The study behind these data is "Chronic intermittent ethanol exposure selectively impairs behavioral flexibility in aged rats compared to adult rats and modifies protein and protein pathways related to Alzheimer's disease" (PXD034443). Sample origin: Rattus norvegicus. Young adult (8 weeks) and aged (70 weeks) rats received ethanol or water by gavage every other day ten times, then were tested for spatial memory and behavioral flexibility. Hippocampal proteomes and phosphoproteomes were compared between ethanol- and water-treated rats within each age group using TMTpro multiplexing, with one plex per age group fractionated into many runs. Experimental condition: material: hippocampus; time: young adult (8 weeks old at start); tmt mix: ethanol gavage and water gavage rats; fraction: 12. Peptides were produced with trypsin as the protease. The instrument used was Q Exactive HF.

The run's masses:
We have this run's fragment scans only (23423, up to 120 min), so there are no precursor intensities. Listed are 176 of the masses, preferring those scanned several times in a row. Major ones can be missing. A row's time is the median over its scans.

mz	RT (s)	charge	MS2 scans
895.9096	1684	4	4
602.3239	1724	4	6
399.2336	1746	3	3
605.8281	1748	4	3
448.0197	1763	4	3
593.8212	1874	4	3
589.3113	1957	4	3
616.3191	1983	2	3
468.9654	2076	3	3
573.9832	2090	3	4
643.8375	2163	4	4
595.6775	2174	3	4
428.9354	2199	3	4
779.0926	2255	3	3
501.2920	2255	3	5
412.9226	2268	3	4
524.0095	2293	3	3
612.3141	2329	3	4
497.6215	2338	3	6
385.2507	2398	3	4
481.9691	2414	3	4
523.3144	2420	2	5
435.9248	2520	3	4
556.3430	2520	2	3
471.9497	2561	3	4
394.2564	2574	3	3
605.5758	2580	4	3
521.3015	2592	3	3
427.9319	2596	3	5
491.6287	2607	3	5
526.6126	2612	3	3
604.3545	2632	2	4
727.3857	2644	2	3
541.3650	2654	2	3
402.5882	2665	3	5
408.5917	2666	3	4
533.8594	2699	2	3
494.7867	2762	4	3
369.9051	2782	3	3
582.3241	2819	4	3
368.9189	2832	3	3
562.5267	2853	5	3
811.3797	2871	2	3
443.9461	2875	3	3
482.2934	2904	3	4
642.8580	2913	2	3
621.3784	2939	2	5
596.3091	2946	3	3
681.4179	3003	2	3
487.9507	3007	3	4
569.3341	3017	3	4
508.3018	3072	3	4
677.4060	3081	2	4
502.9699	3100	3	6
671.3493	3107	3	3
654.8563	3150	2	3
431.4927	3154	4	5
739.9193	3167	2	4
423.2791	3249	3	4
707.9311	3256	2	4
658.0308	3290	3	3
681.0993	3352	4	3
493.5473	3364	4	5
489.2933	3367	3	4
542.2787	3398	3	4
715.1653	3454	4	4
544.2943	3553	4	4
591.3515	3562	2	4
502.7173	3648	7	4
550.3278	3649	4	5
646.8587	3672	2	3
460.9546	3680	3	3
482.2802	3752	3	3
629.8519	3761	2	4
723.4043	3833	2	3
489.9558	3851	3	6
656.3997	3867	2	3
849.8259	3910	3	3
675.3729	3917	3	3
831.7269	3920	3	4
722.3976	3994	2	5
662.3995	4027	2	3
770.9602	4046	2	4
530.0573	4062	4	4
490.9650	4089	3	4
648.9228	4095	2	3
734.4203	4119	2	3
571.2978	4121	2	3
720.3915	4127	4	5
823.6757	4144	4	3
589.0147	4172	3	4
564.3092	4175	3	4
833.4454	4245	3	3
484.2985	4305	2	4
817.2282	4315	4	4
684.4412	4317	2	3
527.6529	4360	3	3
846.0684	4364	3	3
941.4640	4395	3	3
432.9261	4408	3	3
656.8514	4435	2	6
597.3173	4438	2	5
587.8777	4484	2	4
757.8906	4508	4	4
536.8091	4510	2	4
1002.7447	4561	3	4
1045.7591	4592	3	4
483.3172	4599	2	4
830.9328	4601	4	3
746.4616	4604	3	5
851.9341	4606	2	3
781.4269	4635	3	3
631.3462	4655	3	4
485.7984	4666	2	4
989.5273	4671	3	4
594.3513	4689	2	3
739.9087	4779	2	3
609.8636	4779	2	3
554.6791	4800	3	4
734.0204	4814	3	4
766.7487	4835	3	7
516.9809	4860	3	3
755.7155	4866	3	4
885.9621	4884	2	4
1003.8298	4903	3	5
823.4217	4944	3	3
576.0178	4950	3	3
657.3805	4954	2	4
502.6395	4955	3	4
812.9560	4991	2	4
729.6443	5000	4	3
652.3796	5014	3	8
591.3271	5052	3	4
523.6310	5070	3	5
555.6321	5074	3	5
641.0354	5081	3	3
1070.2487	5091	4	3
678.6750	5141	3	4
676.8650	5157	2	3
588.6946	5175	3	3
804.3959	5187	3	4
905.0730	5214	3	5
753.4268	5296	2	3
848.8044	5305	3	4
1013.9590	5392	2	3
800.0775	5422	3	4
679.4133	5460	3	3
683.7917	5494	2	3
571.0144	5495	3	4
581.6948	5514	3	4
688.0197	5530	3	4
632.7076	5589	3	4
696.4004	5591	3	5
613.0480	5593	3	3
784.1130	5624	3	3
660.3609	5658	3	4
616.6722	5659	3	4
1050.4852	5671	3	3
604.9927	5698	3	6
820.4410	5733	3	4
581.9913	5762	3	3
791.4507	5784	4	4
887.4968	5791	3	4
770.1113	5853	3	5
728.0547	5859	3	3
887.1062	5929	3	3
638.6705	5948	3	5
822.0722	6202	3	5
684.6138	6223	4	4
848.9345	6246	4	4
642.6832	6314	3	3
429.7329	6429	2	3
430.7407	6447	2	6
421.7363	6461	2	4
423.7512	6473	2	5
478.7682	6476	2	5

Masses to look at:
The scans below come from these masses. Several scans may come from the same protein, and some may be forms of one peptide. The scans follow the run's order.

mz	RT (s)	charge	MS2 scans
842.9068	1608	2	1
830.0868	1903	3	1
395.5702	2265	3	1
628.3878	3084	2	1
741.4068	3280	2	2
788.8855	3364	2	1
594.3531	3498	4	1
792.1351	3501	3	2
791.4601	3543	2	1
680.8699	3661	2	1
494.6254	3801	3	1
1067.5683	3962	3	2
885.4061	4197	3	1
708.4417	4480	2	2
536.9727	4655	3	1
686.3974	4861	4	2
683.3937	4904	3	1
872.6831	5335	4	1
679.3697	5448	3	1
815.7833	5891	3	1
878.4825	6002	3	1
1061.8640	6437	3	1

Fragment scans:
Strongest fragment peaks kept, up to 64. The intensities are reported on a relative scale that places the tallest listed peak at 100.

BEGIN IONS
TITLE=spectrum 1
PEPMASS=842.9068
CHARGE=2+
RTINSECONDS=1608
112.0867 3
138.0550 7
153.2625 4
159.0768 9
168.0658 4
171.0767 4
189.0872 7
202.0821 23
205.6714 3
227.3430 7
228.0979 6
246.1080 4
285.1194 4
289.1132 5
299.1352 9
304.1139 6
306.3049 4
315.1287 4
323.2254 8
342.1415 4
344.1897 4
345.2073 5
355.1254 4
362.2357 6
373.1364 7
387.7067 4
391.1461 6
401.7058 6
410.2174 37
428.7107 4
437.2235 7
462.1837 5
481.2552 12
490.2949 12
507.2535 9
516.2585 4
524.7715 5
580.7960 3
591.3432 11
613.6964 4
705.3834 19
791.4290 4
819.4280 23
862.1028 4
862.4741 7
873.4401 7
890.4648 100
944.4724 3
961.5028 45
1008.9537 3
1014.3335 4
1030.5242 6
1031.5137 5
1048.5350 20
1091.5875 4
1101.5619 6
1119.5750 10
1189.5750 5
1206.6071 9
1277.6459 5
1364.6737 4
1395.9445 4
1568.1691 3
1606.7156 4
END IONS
Peak identities:
362.24  b1
490.29  b2
591.34  b3
705.38  b4
819.43  b5
890.46  b6
961.50  b7
1048.54  b8
1119.58  b9
1206.61  b10
1277.65  b11
1364.67  b12
189.09  y2-H2O
304.11  y3-NH3
391.15  y4-NH3
462.18  y5-NH3
873.44  b6-NH3
944.47  b7-NH3
1030.52  b8-H2O
1031.51  b8-NH3
1101.56  b9-H2O
1189.58  b10-NH3
791.43  a5
862.47  a6
159.08  int AS
202.08  int SN
228.10  int SAS-H2O
246.11  int SAS
289.11  int SNS
Possible sequences: {"(tmtpro)-GQTNNAASASASNST": 0.99}

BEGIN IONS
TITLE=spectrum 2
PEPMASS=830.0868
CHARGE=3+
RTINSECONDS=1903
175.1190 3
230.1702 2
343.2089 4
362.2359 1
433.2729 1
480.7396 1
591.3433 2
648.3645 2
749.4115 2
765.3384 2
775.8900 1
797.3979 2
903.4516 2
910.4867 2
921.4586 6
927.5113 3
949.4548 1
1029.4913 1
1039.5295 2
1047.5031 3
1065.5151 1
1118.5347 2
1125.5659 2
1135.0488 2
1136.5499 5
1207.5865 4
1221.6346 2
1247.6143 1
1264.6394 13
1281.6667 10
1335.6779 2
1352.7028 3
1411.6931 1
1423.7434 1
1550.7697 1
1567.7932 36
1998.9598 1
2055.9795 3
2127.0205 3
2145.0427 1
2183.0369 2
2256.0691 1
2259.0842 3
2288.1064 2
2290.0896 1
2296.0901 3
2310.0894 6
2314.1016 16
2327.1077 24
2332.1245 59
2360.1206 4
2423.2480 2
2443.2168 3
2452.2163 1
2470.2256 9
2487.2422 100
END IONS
Peak identities:
175.12  y1
343.21  y3
927.51  y8
1281.67  y11
1352.70  y12
1423.74  y13
1567.79  y15
949.45  y19 2+
1998.96  y20
2055.98  y21
2127.02  y22
362.24  b1
433.27  b2
591.34  b4
648.36  b5
749.41  b6
921.46  b8
1065.52  b10
1136.55  b11
1207.59  b12
797.40  y7-NH3
910.49  y8-NH3
1039.53  y9-NH3
1264.64  y11-NH3
1335.68  y12-NH3
1550.77  y15-NH3
775.89  y15-NH3 2+
903.45  b8-H2O
1047.50  b10-H2O
1118.53  b11-H2O
Possible sequences: {"(tmtpro)-GAGTGTGDGSAAPQELNNSRPAR": 0.99}

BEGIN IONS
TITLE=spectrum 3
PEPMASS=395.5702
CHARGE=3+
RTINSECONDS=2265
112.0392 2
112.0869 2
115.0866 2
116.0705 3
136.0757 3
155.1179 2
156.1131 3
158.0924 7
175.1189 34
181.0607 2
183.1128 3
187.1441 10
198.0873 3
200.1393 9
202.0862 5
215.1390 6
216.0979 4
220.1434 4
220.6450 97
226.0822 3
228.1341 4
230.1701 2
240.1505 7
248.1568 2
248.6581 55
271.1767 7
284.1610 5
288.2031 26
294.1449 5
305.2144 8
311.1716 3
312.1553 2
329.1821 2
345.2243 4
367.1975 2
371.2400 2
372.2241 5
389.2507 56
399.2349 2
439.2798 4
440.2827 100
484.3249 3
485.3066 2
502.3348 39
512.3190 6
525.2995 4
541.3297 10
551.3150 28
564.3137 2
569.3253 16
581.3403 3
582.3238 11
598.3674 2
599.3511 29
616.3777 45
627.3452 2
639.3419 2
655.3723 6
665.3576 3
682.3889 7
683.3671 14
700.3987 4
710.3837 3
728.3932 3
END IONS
Peak identities:
175.12  y1
288.20  y2
389.25  y3
502.33  y4
616.38  y5
569.33  b2
683.37  b3
158.09  y1-NH3
271.18  y2-NH3
371.24  y3-H2O
372.22  y3-NH3
484.32  y4-H2O
485.31  y4-NH3
598.37  y5-H2O
599.35  y5-NH3
700.40  y6-NH3
551.32  b2-H2O
665.36  b3-H2O
440.28  a1
541.33  a2
655.37  a3
187.14  int LT-CO
198.09  int TN-H2O
200.14  int NL-CO
215.14  int LT
216.10  int TN
228.13  int NL
311.17  int TNL-H2O
329.18  int TNL
112.09  Imm-R-NH3
136.08  Imm-Y
305.21  intact tag
Possible sequences: {"(tmtpro)-YTNLTLR": 0.99}

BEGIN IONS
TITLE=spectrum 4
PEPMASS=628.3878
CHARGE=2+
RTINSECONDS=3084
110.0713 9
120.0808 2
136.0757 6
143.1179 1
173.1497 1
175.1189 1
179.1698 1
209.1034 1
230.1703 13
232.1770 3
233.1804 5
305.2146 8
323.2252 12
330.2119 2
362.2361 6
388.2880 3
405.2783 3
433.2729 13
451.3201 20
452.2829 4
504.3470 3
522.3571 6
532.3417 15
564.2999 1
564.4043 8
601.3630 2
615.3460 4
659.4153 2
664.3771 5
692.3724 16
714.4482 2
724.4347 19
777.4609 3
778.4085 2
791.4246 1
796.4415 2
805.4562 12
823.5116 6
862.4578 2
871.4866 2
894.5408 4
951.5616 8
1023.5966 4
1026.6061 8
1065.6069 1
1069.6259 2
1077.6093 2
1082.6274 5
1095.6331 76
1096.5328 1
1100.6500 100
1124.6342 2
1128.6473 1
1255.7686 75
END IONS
Peak identities:
451.32  y1
522.36  y2
724.43  y4
894.54  y6
362.24  b1
433.27  b2
532.34  b3
805.46  b6
405.28  a2
504.35  a3
777.46  a6
1255.77  precursor
305.21  intact tag
Possible sequences: {"(tmtpro)-GAVAMAK(tmtpro)": 0.95}

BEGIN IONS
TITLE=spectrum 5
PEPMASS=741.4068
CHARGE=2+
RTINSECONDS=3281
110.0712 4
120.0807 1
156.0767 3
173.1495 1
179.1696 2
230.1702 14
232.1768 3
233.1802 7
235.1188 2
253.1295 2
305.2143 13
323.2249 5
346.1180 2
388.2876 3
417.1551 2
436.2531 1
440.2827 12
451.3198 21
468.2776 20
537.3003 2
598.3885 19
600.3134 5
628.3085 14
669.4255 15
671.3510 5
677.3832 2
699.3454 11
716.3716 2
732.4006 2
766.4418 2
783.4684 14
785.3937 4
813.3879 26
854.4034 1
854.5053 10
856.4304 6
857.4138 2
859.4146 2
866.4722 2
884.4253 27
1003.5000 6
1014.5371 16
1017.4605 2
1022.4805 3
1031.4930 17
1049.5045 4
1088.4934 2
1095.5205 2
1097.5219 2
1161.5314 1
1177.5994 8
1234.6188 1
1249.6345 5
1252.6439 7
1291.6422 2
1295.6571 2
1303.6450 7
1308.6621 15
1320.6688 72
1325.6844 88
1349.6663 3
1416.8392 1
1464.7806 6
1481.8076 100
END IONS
Peak identities:
451.32  y1
598.39  y2
669.43  y3
783.47  y4
854.51  y5
1014.54  y6
468.28  b1
628.31  b2
699.35  b3
813.39  b4
884.43  b5
1031.49  b6
766.44  y4-NH3
440.28  a1
600.31  a2
671.35  a3
785.39  a4
856.43  a5
1003.50  a6
732.40  precursor-H2O 2+
1481.81  precursor
346.12  int C(cam)AN
417.16  int C(cam)ANA
120.08  Imm-F
305.21  intact tag
Possible sequences: {"(tmtpro)-YC(cam)ANAFK(tmtpro)": 0.99}

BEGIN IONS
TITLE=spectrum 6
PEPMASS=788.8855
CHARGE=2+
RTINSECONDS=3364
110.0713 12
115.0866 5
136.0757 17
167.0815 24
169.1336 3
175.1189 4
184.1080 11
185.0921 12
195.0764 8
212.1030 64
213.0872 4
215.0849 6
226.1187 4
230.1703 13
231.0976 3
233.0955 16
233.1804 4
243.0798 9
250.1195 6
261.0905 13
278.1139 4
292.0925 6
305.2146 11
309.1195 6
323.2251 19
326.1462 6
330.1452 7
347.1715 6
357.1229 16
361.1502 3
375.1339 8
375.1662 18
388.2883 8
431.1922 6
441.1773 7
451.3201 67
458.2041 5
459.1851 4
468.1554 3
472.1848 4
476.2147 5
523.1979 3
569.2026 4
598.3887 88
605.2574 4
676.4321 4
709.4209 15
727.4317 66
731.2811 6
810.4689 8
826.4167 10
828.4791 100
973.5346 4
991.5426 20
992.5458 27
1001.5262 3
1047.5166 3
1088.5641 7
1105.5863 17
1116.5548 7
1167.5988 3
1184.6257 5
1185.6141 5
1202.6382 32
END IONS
Peak identities:
451.32  y1
598.39  y2
727.43  y3
828.48  y4
991.54  y5
1105.59  y6
1202.64  y7
261.09  b2
375.13  b3
472.18  b4
709.42  y3-H2O
810.47  y4-H2O
973.53  y5-H2O
1088.56  y6-NH3
1184.63  y7-H2O
1185.61  y7-NH3
243.08  b2-H2O
357.12  b3-H2O
569.20  b5-NH3
731.28  b6-H2O
233.10  a2
184.11  int NP-CO
212.10  int NP
213.09  int TE-H2O
231.10  int TE
250.12  int NY-CO
278.11  int NY
326.15  int NPN
375.17  int PNY
476.21  int PNYT
605.26  int PNYTE
136.08  Imm-Y
305.21  intact tag
Possible sequences: {"EMNPNYTEFK(tmtpro)": 0.99}

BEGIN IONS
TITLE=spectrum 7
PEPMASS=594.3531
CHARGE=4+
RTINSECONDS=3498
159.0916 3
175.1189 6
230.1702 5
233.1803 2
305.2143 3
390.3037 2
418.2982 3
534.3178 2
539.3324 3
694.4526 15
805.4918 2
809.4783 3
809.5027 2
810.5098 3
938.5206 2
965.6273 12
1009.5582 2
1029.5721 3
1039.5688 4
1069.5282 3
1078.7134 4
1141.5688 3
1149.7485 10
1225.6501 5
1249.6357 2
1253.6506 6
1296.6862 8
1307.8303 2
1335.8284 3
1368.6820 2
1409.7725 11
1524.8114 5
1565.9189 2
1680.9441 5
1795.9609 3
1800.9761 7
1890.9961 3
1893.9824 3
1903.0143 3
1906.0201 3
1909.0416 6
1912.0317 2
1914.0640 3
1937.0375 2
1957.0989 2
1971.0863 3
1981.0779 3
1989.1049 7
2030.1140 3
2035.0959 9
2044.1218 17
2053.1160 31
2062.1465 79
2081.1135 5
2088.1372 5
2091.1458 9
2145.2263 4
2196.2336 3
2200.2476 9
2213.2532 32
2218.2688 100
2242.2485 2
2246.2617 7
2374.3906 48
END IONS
Peak identities:
175.12  y1
694.45  y3
809.48  y4
938.52  y5
1039.57  y6
1225.65  y7
1296.69  y8
1409.77  y9
1957.10  y11
418.30  b1
965.63  b3
1078.71  b4
1149.75  b5
1335.83  b6
1565.92  b8
1680.94  b9
390.30  a1
1307.83  a6
2374.39  precursor
159.09  Imm-W
305.21  intact tag
Possible sequences: {"(tmtpro)-IK(tmtpro)DIAWTEDSK(tmtpro)R": 0.99}

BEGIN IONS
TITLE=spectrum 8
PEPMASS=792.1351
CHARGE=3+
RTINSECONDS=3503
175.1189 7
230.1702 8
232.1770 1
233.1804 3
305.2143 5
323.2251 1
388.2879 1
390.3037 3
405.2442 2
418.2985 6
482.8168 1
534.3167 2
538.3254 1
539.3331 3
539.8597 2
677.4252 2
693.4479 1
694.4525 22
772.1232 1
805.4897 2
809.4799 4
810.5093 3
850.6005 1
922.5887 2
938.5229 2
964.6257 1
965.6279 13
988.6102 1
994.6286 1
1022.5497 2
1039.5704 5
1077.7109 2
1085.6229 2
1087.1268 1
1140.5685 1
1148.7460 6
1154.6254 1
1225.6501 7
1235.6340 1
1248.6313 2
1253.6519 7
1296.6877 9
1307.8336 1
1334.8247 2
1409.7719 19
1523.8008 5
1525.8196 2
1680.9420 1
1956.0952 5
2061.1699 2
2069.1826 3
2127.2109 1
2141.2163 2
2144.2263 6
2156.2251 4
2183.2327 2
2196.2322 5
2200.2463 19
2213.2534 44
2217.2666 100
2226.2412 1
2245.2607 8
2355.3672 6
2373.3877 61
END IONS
The same neutral mass as scan 7, in a different charge state and at about the same time. The peaks in common include that scan's y1, y3, y4, y5, y6, y7, y8 and y9.
Peak identities:
175.12  y1
694.45  y3
809.48  y4
405.24  y4 2+
938.52  y5
1039.57  y6
1225.65  y7
1296.69  y8
1409.77  y9
418.30  b1
850.60  b2
965.63  b3
539.86  b4 2+
1680.94  b9
677.43  y3-NH3
1022.55  y6-NH3
390.30  a1
305.21  intact tag
Possible sequences: {"(tmtpro)-IK(tmtpro)DIAWTEDSK(tmtpro)R": 0.99}

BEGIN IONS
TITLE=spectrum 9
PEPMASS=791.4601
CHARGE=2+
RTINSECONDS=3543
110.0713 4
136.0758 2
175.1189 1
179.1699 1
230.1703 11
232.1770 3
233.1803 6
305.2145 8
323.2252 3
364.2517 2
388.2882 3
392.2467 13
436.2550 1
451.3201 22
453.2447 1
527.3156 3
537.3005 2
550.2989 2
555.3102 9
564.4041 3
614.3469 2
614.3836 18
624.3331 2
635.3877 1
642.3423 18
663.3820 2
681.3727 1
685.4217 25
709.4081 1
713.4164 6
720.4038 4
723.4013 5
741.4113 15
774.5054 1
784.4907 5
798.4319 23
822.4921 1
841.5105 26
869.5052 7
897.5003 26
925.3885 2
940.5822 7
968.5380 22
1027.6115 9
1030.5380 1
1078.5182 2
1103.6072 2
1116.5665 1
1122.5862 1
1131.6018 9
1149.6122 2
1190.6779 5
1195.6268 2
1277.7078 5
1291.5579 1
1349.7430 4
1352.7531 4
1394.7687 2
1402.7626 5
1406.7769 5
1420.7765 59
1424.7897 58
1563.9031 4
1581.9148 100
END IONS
Peak identities:
451.32  y1
614.38  y2
685.42  y3
784.49  y4
841.51  y5
940.58  y6
1027.61  y7
1190.68  y8
392.25  b1
555.31  b2
642.34  b3
741.41  b4
798.43  b5
897.50  b6
968.54  b7
1131.60  b8
537.30  b2-H2O
624.33  b3-H2O
723.40  b4-H2O
364.25  a1
527.32  a2
614.35  a3
713.42  a4
869.51  a6
1103.61  a8
1581.91  precursor
136.08  Imm-Y
305.21  intact tag
Possible sequences: {"(tmtpro)-SYSVGVAYK(tmtpro)": 0.99}
Likely interfering peptide: (tmtpro)-SEEC(cam)DHTQFLIEEK(tmtpro) [z=3] - y3 709.41, y4 822.49, b5 925.39, b8 1291.56

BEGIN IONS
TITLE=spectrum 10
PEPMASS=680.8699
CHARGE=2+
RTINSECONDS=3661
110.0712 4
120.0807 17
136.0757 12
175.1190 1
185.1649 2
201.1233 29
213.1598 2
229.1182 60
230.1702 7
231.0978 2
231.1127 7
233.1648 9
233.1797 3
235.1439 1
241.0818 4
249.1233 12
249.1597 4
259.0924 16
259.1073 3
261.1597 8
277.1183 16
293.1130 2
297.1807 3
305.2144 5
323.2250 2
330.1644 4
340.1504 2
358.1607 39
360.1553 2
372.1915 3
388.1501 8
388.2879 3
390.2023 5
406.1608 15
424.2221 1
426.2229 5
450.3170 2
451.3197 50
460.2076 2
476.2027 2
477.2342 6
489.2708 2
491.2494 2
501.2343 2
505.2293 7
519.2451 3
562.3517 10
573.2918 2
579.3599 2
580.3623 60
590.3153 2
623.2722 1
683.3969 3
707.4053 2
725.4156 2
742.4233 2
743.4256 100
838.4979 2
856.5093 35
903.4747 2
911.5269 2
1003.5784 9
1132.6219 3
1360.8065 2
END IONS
Peak identities:
451.32  y1
580.36  y2
743.43  y3
856.51  y4
1003.58  y5
1132.62  y6
229.12  b2
358.16  b3
505.23  b4
562.35  y2-H2O
725.42  y3-H2O
838.50  y4-H2O
340.15  b3-H2O
201.12  a2
330.16  a3
477.23  a4
231.10  int EE-CO
233.16  int FL-CO
241.08  int EE-H2O
249.12  int EF-CO
259.09  int EE
259.11  int EF-H2O
261.16  int FL
277.12  int EF
293.11  int YE
372.19  int EFL-H2O
388.15  int EEF-H2O
390.20  int EFL
406.16  int EEF
424.22  int FLY
519.25  int EEFL
120.08  Imm-F
136.08  Imm-Y
305.21  intact tag
Possible sequences: {"VEEFLYEK(tmtpro)": 0.99}

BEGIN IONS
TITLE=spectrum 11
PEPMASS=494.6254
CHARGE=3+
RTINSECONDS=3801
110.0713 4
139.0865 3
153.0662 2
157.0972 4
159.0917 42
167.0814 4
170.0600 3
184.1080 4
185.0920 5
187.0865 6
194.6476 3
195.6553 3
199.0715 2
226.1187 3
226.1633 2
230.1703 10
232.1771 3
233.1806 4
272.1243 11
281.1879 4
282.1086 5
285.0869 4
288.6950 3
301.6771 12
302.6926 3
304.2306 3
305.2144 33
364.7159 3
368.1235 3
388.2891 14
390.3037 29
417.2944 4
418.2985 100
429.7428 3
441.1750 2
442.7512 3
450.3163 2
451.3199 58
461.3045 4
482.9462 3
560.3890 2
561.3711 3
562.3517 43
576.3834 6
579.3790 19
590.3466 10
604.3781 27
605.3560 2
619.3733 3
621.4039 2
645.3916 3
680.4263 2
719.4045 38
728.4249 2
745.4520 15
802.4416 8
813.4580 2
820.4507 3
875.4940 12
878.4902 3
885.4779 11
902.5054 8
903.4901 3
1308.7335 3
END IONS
Peak identities:
451.32  y1
226.16  y1 2+
579.38  y2
878.49  y5
418.30  b1
604.38  b2
719.40  b3
820.45  b4
903.49  b5
561.37  y2-H2O
562.35  y2-NH3
645.39  y3-NH3
745.45  y4-H2O
802.44  b4-H2O
885.48  b5-H2O
390.30  a1
576.38  a2
875.49  a5
157.10  int TT(-h2o)-CO
167.08  int TT(-h2o)-H2O
185.09  int TT(-h2o)
159.09  Imm-W
305.21  intact tag
Possible sequences: {"(tmtpro)-IWDTT(-h2o)QK(tmtpro)": 0.55, "(tmtpro)-IWDT(-h2o)TQK(tmtpro)": 0.35}

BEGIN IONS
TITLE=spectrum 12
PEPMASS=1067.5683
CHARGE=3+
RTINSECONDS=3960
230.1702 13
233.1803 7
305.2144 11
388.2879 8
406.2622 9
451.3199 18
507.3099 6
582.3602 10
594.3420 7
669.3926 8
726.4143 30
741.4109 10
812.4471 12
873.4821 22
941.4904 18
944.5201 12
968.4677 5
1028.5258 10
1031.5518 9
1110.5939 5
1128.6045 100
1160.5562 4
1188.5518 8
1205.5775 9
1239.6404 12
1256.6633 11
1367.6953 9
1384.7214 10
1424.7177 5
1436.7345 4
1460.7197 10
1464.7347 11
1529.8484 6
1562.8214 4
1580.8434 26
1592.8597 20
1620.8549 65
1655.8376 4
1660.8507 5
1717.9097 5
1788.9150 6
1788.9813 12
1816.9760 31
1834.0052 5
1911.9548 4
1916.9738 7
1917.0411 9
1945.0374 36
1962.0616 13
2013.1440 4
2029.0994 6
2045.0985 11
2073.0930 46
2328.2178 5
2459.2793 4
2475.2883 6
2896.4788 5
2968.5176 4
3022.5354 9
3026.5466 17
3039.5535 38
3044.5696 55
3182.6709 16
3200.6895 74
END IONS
Peak identities:
451.32  y1
582.36  y2
669.39  y3
726.41  y4
873.48  y5
944.52  y6
1031.55  y7
1128.60  y8
1256.66  y9
1384.72  y10
1580.84  y12
2013.14  y13
406.26  b1
507.31  b2
594.34  b3
741.41  b4
812.45  b5
941.49  b6
1028.53  b7
1188.55  b8
1620.85  b9
1717.91  b10
1816.98  b11
1945.04  b12
2073.09  b13
2328.22  b16
2475.29  b17
1110.59  y8-H2O
1239.64  y9-NH3
1367.70  y10-NH3
1562.82  y12-H2O
1160.56  a8
1592.86  a9
1788.98  a11
1917.04  a12
2045.10  a13
3200.69  precursor
305.21  intact tag
Possible sequences: {"(tmtpro)-TTSFAESC(cam)K(tmtpro)PVQQPSAFGSMK(tmtpro)": 0.99}

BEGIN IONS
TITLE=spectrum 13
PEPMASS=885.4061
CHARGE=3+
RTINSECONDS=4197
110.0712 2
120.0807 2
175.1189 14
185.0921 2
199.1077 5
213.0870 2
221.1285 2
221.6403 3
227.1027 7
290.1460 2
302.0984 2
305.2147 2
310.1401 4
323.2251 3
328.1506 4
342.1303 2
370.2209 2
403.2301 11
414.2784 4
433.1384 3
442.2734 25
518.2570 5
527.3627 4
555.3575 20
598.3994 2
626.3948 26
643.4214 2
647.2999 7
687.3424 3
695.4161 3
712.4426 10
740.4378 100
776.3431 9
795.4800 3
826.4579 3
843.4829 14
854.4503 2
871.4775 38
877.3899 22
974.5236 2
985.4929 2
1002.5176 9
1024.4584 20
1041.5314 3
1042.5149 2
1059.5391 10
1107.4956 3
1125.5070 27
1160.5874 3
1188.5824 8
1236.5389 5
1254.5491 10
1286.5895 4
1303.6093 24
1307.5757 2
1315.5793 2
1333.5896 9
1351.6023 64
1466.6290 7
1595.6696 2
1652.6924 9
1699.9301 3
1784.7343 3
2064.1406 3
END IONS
Peak identities:
175.12  y1
290.15  y2
403.23  y3
518.26  y4
647.30  y5
776.34  y6
877.39  y7
1024.46  y8
1125.51  y9
1254.55  y10
1351.60  y11
1466.63  y12
1595.67  y13
1652.69  y14
442.27  b1
221.64  b1 2+
555.36  b2
626.39  b3
740.44  b4
871.48  b5
1002.52  b6
1059.54  b7
1188.58  b8
1303.61  b9
1107.50  y9-H2O
1236.54  y10-H2O
1333.59  y11-H2O
854.45  b5-NH3
985.49  b6-NH3
1041.53  b7-H2O
1042.51  b7-NH3
1286.59  b9-NH3
414.28  a1
527.36  a2
598.40  a3
712.44  a4
843.48  a5
974.52  a6
1160.59  a8
185.09  int DP-CO
199.11  int PE-CO
213.09  int DP
227.10  int PE
302.10  int GED
310.14  int PET-H2O
328.15  int PET
342.13  int EDP
433.14  int MGED
110.07  Imm-H
120.08  Imm-F
305.21  intact tag
Possible sequences: {"(tmtpro)-HLANMMGEDPETFTEEDIDR": 0.99}

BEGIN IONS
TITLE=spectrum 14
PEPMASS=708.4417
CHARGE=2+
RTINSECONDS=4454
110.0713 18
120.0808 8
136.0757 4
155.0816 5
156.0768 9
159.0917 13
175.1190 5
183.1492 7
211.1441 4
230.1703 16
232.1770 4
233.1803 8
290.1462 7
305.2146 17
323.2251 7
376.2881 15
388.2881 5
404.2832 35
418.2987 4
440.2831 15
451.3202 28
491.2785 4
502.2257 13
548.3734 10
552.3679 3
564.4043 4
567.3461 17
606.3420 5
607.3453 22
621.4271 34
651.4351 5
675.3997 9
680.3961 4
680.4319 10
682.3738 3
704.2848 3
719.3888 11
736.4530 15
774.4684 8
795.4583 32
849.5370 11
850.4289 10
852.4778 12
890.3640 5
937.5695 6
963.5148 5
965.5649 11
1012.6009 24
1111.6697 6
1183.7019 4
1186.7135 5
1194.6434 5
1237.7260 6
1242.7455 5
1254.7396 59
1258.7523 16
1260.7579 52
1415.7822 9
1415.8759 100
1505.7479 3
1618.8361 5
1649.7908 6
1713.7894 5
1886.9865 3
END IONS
Peak identities:
451.32  y1
564.40  y2
621.43  y3
736.45  y4
849.54  y5
1012.60  y6
404.28  b1
567.35  b2
680.43  b3
795.46  b4
852.48  b5
965.56  b6
376.29  a1
937.57  a6
1415.88  precursor
136.08  Imm-Y
305.21  intact tag
Possible sequences: {"(tmtpro)-VYLDGLK(tmtpro)": 0.99}

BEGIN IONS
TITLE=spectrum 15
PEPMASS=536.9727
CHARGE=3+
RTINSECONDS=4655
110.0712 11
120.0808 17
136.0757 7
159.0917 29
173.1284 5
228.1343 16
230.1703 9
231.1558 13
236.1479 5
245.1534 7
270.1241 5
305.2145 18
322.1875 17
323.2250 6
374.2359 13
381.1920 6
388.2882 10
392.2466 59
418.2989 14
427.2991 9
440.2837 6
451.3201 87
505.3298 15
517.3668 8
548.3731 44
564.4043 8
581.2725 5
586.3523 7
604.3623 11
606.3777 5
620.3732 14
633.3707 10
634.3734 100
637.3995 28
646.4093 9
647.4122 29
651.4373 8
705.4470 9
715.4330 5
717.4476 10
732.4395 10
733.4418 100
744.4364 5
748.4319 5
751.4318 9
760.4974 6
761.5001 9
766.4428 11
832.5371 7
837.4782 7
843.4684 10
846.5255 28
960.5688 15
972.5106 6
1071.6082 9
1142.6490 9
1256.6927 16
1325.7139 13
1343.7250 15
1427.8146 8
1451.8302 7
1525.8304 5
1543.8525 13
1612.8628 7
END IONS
Peak identities:
451.32  y1
637.40  y2
766.44  y3
837.48  y4
392.25  b1
586.35  b3
843.47  b5
972.51  b6
620.37  y2-NH3
748.43  y3-H2O
381.19  int PPW
581.27  int PPWAE
159.09  Imm-W
305.21  intact tag
Possible sequences: {"(tmtpro)-SPPWAEWK(tmtpro)": 0.99}

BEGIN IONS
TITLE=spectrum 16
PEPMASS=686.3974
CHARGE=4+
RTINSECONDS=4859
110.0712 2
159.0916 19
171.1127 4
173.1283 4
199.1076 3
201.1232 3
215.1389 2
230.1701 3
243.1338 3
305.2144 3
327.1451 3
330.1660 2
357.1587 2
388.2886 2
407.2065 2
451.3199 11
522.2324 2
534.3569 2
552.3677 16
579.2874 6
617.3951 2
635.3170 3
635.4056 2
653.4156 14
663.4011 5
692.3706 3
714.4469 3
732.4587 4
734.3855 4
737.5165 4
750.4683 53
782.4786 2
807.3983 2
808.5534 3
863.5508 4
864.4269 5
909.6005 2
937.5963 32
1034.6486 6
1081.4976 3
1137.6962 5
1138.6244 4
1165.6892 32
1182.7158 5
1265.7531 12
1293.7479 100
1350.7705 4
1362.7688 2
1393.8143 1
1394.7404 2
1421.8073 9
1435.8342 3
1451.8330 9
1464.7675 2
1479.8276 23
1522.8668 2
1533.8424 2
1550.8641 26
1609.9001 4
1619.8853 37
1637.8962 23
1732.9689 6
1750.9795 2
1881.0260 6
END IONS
Peak identities:
451.32  y1
552.37  y2
653.42  y3
750.47  y4
863.55  y5
737.52  b1
808.55  b2
937.60  b3
1034.65  b4
1165.69  b5
1293.75  b6
1479.83  b7
1550.86  b8
1637.90  b9
1750.98  b10
534.36  y2-H2O
635.41  y3-H2O
732.46  y4-H2O
1533.84  b8-NH3
1619.89  b9-H2O
1732.97  b10-H2O
909.60  a3
1137.70  a5
1265.75  a6
1451.83  a7
1522.87  a8
1609.90  a9
171.11  int PT-CO
173.13  int SL-CO
199.11  int PT
201.12  int SL
215.14  int LE-CO
243.13  int LE
330.17  int SLE
357.16  int PMQ
159.09  Imm-W
305.21  intact tag
Possible sequences: {"(tmtpro)-K(tmtpro)AEPMQWASLELPTTK(tmtpro)": 0.99}
Likely interfering peptide: (tmtpro)-C(cam)NLDGSELEVIDTMR [z=3] - y3 407.21, y4 522.23, b2 579.29, y5 635.32, b3 692.37, y6 734.39, b4 807.40

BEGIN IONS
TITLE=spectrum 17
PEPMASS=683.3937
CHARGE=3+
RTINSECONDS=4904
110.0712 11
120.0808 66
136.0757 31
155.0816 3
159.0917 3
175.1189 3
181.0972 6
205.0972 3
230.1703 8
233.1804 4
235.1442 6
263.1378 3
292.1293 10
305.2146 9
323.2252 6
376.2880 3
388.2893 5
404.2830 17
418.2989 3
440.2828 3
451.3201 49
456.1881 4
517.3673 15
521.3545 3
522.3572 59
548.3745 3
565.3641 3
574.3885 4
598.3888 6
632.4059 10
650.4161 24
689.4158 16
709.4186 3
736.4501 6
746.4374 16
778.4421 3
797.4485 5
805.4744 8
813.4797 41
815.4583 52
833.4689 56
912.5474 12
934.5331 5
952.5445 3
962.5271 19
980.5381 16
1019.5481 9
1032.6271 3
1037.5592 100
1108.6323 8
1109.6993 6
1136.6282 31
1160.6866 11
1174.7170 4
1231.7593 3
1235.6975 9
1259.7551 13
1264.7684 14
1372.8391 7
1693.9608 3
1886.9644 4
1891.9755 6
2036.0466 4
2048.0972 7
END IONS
Peak identities:
451.32  y1
522.36  y2
650.42  y3
813.48  y4
912.55  y5
404.28  b1
517.37  b2
574.39  b3
689.42  b4
746.44  b5
833.47  b6
980.54  b7
1037.56  b8
1136.63  b9
1235.70  b10
632.41  y3-H2O
815.46  b6-H2O
962.53  b7-H2O
1019.55  b8-H2O
376.29  a1
805.47  a6
952.54  a7
1108.63  a9
205.10  int FG
235.14  int VY-CO
263.14  int VY
292.13  int YQ
120.08  Imm-F
136.08  Imm-Y
305.21  intact tag
Possible sequences: {"(tmtpro)-VIGN(deam)GSFGVVYQAK(tmtpro)": 0.99}

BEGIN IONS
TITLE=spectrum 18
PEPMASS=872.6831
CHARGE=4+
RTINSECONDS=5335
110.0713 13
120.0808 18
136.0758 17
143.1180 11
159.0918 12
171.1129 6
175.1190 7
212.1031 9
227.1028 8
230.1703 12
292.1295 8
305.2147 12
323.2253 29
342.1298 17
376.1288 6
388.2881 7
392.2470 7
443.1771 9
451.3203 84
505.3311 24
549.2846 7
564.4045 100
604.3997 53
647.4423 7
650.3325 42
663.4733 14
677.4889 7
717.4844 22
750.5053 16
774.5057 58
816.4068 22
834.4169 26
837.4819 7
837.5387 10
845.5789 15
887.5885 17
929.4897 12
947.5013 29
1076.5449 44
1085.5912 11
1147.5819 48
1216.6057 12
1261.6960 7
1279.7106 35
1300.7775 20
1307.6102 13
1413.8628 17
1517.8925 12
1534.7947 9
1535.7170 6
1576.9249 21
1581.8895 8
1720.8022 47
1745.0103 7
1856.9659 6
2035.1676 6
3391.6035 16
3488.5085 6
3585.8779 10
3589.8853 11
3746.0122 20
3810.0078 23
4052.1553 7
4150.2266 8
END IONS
Peak identities:
451.32  y1
564.40  y2
663.47  y3
750.51  y4
837.54  y5
1279.71  y9
549.28  b2
650.33  b3
834.42  b5
947.50  b6
1076.54  b7
1147.58  b8
1307.61  b9
1535.72  b11
1720.80  b13
1261.70  y9-H2O
816.41  b5-H2O
929.49  b6-H2O
392.25  a1
227.10  int PE
342.13  int PED
376.13  int SC(cam)Q
443.18  int PEDT
305.21  intact tag
Possible sequences: {"(tmtpro)-DETPSLEAC(cam)LDNASC(cam)QLPEDTSSVLK(tmtpro)": 0.99}

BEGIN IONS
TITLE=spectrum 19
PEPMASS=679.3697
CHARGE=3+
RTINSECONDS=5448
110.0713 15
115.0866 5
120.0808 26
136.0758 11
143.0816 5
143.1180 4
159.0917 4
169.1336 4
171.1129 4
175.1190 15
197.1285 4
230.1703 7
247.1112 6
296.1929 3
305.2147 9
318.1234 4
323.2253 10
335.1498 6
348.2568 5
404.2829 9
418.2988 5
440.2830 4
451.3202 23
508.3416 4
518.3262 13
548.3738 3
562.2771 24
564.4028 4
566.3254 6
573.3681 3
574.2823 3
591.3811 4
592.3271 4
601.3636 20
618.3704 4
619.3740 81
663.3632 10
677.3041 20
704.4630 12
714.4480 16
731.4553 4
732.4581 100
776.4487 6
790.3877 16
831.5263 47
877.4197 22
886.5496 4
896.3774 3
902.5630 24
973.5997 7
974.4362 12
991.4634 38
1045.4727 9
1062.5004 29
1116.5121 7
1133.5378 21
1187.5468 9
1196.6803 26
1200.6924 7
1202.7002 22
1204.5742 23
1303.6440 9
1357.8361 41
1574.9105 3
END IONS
Peak identities:
175.12  y1
335.15  y2
562.28  y4
677.30  y5
790.39  y6
877.42  y7
991.46  y8
1062.50  y9
1133.54  y10
1204.57  y11
1303.64  y12
404.28  b1
518.33  b2
619.37  b3
732.46  b4
831.53  b5
902.56  b6
973.60  b7
318.12  y2-NH3
974.44  y8-NH3
1045.47  y9-NH3
1116.51  y10-NH3
1187.55  y11-NH3
601.36  b3-H2O
714.45  b4-H2O
591.38  a3
704.46  a4
115.09  int AA-CO
143.08  int AA
143.12  int VA-CO
171.11  int VA
305.21  intact tag
Possible sequences: {"(tmtpro)-VNTLVAAANSLDNLC(cam)R as its M+1 isotope": 0.99}

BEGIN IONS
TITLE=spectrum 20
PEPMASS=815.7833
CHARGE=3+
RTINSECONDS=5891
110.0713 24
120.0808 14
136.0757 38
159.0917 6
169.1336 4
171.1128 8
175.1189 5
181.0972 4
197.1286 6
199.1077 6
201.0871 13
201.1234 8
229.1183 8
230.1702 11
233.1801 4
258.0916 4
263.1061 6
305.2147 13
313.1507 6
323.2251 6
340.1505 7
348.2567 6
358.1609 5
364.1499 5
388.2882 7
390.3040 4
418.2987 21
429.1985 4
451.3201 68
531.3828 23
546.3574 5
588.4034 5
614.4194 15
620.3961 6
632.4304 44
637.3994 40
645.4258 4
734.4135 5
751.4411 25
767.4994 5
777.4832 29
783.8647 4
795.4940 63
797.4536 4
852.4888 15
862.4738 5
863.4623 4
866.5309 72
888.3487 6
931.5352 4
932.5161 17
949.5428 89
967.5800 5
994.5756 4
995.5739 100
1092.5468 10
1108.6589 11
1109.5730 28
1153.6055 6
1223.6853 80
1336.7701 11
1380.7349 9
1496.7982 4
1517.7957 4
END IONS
Peak identities:
451.32  y1
637.40  y2
751.44  y3
852.49  y4
949.54  y5
1109.57  y6
418.30  b1
531.38  b2
632.43  b3
795.49  b4
866.53  b5
995.57  b6
1108.66  b7
1223.69  b8
1336.77  b9
1496.80  b10
734.41  y3-NH3
931.54  y5-H2O
932.52  y5-NH3
1092.55  y6-NH3
614.42  b3-H2O
777.48  b4-H2O
390.30  a1
767.50  a4
967.58  a6
171.11  int PT-CO
181.10  int PT-H2O
199.11  int PT
201.09  int AE
201.12  int ID-CO
229.12  int ID
258.09  int C(cam)P
313.15  int PTN
340.15  int EID-H2O
358.16  int EID
364.15  int YAE
429.20  int AEID
136.08  Imm-Y
159.09  Imm-W
305.21  intact tag
Possible sequences: {"(tmtpro)-LLTYAEIDIC(cam)PTNWK(tmtpro)": 0.99}

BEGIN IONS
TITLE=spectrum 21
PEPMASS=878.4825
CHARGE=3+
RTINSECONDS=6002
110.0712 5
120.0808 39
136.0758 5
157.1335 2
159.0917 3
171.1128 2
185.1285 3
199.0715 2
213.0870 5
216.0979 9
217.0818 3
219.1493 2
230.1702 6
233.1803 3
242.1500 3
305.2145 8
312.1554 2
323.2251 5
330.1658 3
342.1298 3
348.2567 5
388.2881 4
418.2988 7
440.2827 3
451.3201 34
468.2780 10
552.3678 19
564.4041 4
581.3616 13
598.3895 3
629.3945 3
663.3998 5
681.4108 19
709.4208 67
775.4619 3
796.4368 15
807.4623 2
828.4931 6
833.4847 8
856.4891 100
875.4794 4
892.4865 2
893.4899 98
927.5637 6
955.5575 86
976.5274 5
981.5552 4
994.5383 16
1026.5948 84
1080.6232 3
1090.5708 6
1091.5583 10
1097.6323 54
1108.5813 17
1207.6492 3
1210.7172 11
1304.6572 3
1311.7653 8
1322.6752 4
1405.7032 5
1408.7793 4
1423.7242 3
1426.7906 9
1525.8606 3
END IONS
Peak identities:
451.32  y1
552.37  y2
681.41  y3
796.44  y4
893.49  y5
994.54  y6
1108.58  y7
1207.65  y8
1322.68  y9
1423.72  y10
468.28  b1
581.36  b2
709.42  b3
856.49  b4
955.56  b5
1026.59  b6
1097.63  b7
1210.72  b8
1311.77  b9
1426.79  b10
1525.86  b11
663.40  y3-H2O
875.48  y5-H2O
976.53  y6-H2O
1090.57  y7-H2O
1091.56  y7-NH3
1304.66  y9-H2O
1405.70  y10-H2O
1408.78  b10-H2O
440.28  a1
828.49  a4
927.56  a5
157.13  int AL-CO
171.11  int VA
185.13  int AL
199.07  int TD-H2O
213.09  int PD
216.10  int NT
217.08  int TD
242.15  int LQ
312.16  int LTD-H2O
330.17  int LTD
342.13  int PDE
120.08  Imm-F
136.08  Imm-Y
305.21  intact tag
Possible sequences: {"(tmtpro)-YLQFVAALTDVNTPDETK(tmtpro)": 0.99}

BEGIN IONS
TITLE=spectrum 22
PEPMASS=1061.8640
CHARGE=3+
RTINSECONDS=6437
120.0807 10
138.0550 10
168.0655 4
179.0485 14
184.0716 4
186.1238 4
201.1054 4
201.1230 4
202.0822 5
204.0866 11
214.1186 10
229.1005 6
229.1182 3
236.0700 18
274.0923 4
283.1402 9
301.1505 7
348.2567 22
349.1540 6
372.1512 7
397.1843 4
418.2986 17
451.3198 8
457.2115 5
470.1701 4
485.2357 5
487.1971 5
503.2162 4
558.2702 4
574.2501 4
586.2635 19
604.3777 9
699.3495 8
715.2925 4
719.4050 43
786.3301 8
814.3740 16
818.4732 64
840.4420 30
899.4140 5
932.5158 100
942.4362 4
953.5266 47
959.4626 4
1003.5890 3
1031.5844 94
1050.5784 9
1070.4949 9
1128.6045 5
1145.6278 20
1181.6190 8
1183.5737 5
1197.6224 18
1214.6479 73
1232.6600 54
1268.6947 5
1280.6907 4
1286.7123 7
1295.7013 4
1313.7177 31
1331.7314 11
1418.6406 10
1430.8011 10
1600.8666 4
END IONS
Peak identities:
179.05  y1
236.07  y2
349.15  y3
1418.64  y13
418.30  b1
604.38  b2
719.41  b3
818.47  b4
932.52  b5
1031.58  b6
1145.63  b7
1232.66  b8
1331.73  b9
1430.80  b10
1128.60  b7-NH3
1214.65  b8-H2O
1313.72  b9-H2O
1600.87  b12-H2O
1003.59  a6
184.07  int NS-H2O
186.12  int VN-CO
201.11  int PM-CO
201.12  int LD-CO
202.08  int NS
214.12  int VN
229.10  int PM
229.12  int LD
283.14  int VNS-H2O
301.15  int VNS
372.15  int DQQ
485.24  int LDQQ
487.20  int PMGSN
586.26  int PMGSNV
120.08  Imm-F
Possible sequences: {"(tmtpro)-IWDVNVNSVVSTFPMGSNVLDQQLGC(cam)": 0.99}

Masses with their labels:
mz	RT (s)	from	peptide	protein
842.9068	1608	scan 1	(tmtpro)-GQTNNAASASASNST	Gsk3b
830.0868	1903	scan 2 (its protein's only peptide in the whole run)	(tmtpro)-GAGTGTGDGSAAPQELNNSRPAR	Cuedc1 (rests on one peptide)
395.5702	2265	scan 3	(tmtpro)-YTNLTLR	Wdr1
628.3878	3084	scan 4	(tmtpro)-GAVAMAK(tmtpro)	Trrap
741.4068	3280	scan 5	(tmtpro)-YC(cam)ANAFK(tmtpro)	Abce1
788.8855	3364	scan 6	EMNPNYTEFK(tmtpro)	Gsk3b (or a close relative)
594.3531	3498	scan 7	(tmtpro)-IK(tmtpro)DIAWTEDSK(tmtpro)R	Wdr1
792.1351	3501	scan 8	(tmtpro)-IK(tmtpro)DIAWTEDSK(tmtpro)R	Wdr1
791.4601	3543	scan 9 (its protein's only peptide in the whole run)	(tmtpro)-SYSVGVAYK(tmtpro)	Fsd1l (rests on one peptide)
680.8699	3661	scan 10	VEEFLYEK(tmtpro)	Sh3glb2
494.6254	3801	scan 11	(tmtpro)-IWDTT(-h2o)QK(tmtpro) (site uncertain)	Wdr1
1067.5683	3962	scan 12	(tmtpro)-TTSFAESC(cam)K(tmtpro)PVQQPSAFGSMK(tmtpro)	Gsk3b
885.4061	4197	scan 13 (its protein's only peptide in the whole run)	(tmtpro)-HLANMMGEDPETFTEEDIDR	Mrps9 (rests on one peptide)
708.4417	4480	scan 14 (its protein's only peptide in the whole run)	(tmtpro)-VYLDGLK(tmtpro)	Uvrag (rests on one peptide)
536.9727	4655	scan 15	(tmtpro)-SPPWAEWK(tmtpro)	Sh3glb2
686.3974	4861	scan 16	(tmtpro)-K(tmtpro)AEPMQWASLELPTTK(tmtpro)	Chordc1
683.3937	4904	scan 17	(tmtpro)-VIGN(deam)GSFGVVYQAK(tmtpro)	Gsk3b
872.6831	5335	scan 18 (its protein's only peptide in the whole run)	(tmtpro)-DETPSLEAC(cam)LDNASC(cam)QLPEDTSSVLK(tmtpro)	Fryl (rests on one peptide)
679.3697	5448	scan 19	(tmtpro)-VNTLVAAANSLDNLC(cam)R as its M+1 isotope	Trrap
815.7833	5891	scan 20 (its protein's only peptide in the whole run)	(tmtpro)-LLTYAEIDIC(cam)PTNWK(tmtpro)	Ccnyl1 (rests on one peptide)
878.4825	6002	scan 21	(tmtpro)-YLQFVAALTDVNTPDETK(tmtpro)	Trrap
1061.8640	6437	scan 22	(tmtpro)-IWDVNVNSVVSTFPMGSNVLDQQLGC(cam)	Wdr1

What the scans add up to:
- Scans 1, 6, 12 and 17: 4 peptides of Glycogen synthase kinase-3 beta (Gsk3b, P18266). These scans cover residues 7-27, 61-74, 283-292 and 406-420 of its 420 residues. 1 of the peptides could also come from a close relative.
- Scans 3, 7, 8, 11 and 22: 4 peptides of WD repeat-containing protein 1 (Wdr1, Q5RKI0). These scans cover residues 84-90, 105-116, 260-285 and 390-396 of its 606 residues.
- Scans 4, 19 and 21: 3 peptides of Transformation/transcription domain-associated protein (Trrap, A0ABK0M266). These scans cover residues 21-38, 1202-1208 and 3875-3890 of its 3899 residues.
- Scans 10 and 15: 2 peptides of Endophilin-B2 (Sh3glb2, A0A8I5ZYB8). These scans cover residues 72-79 and 216-223 of its 450 residues.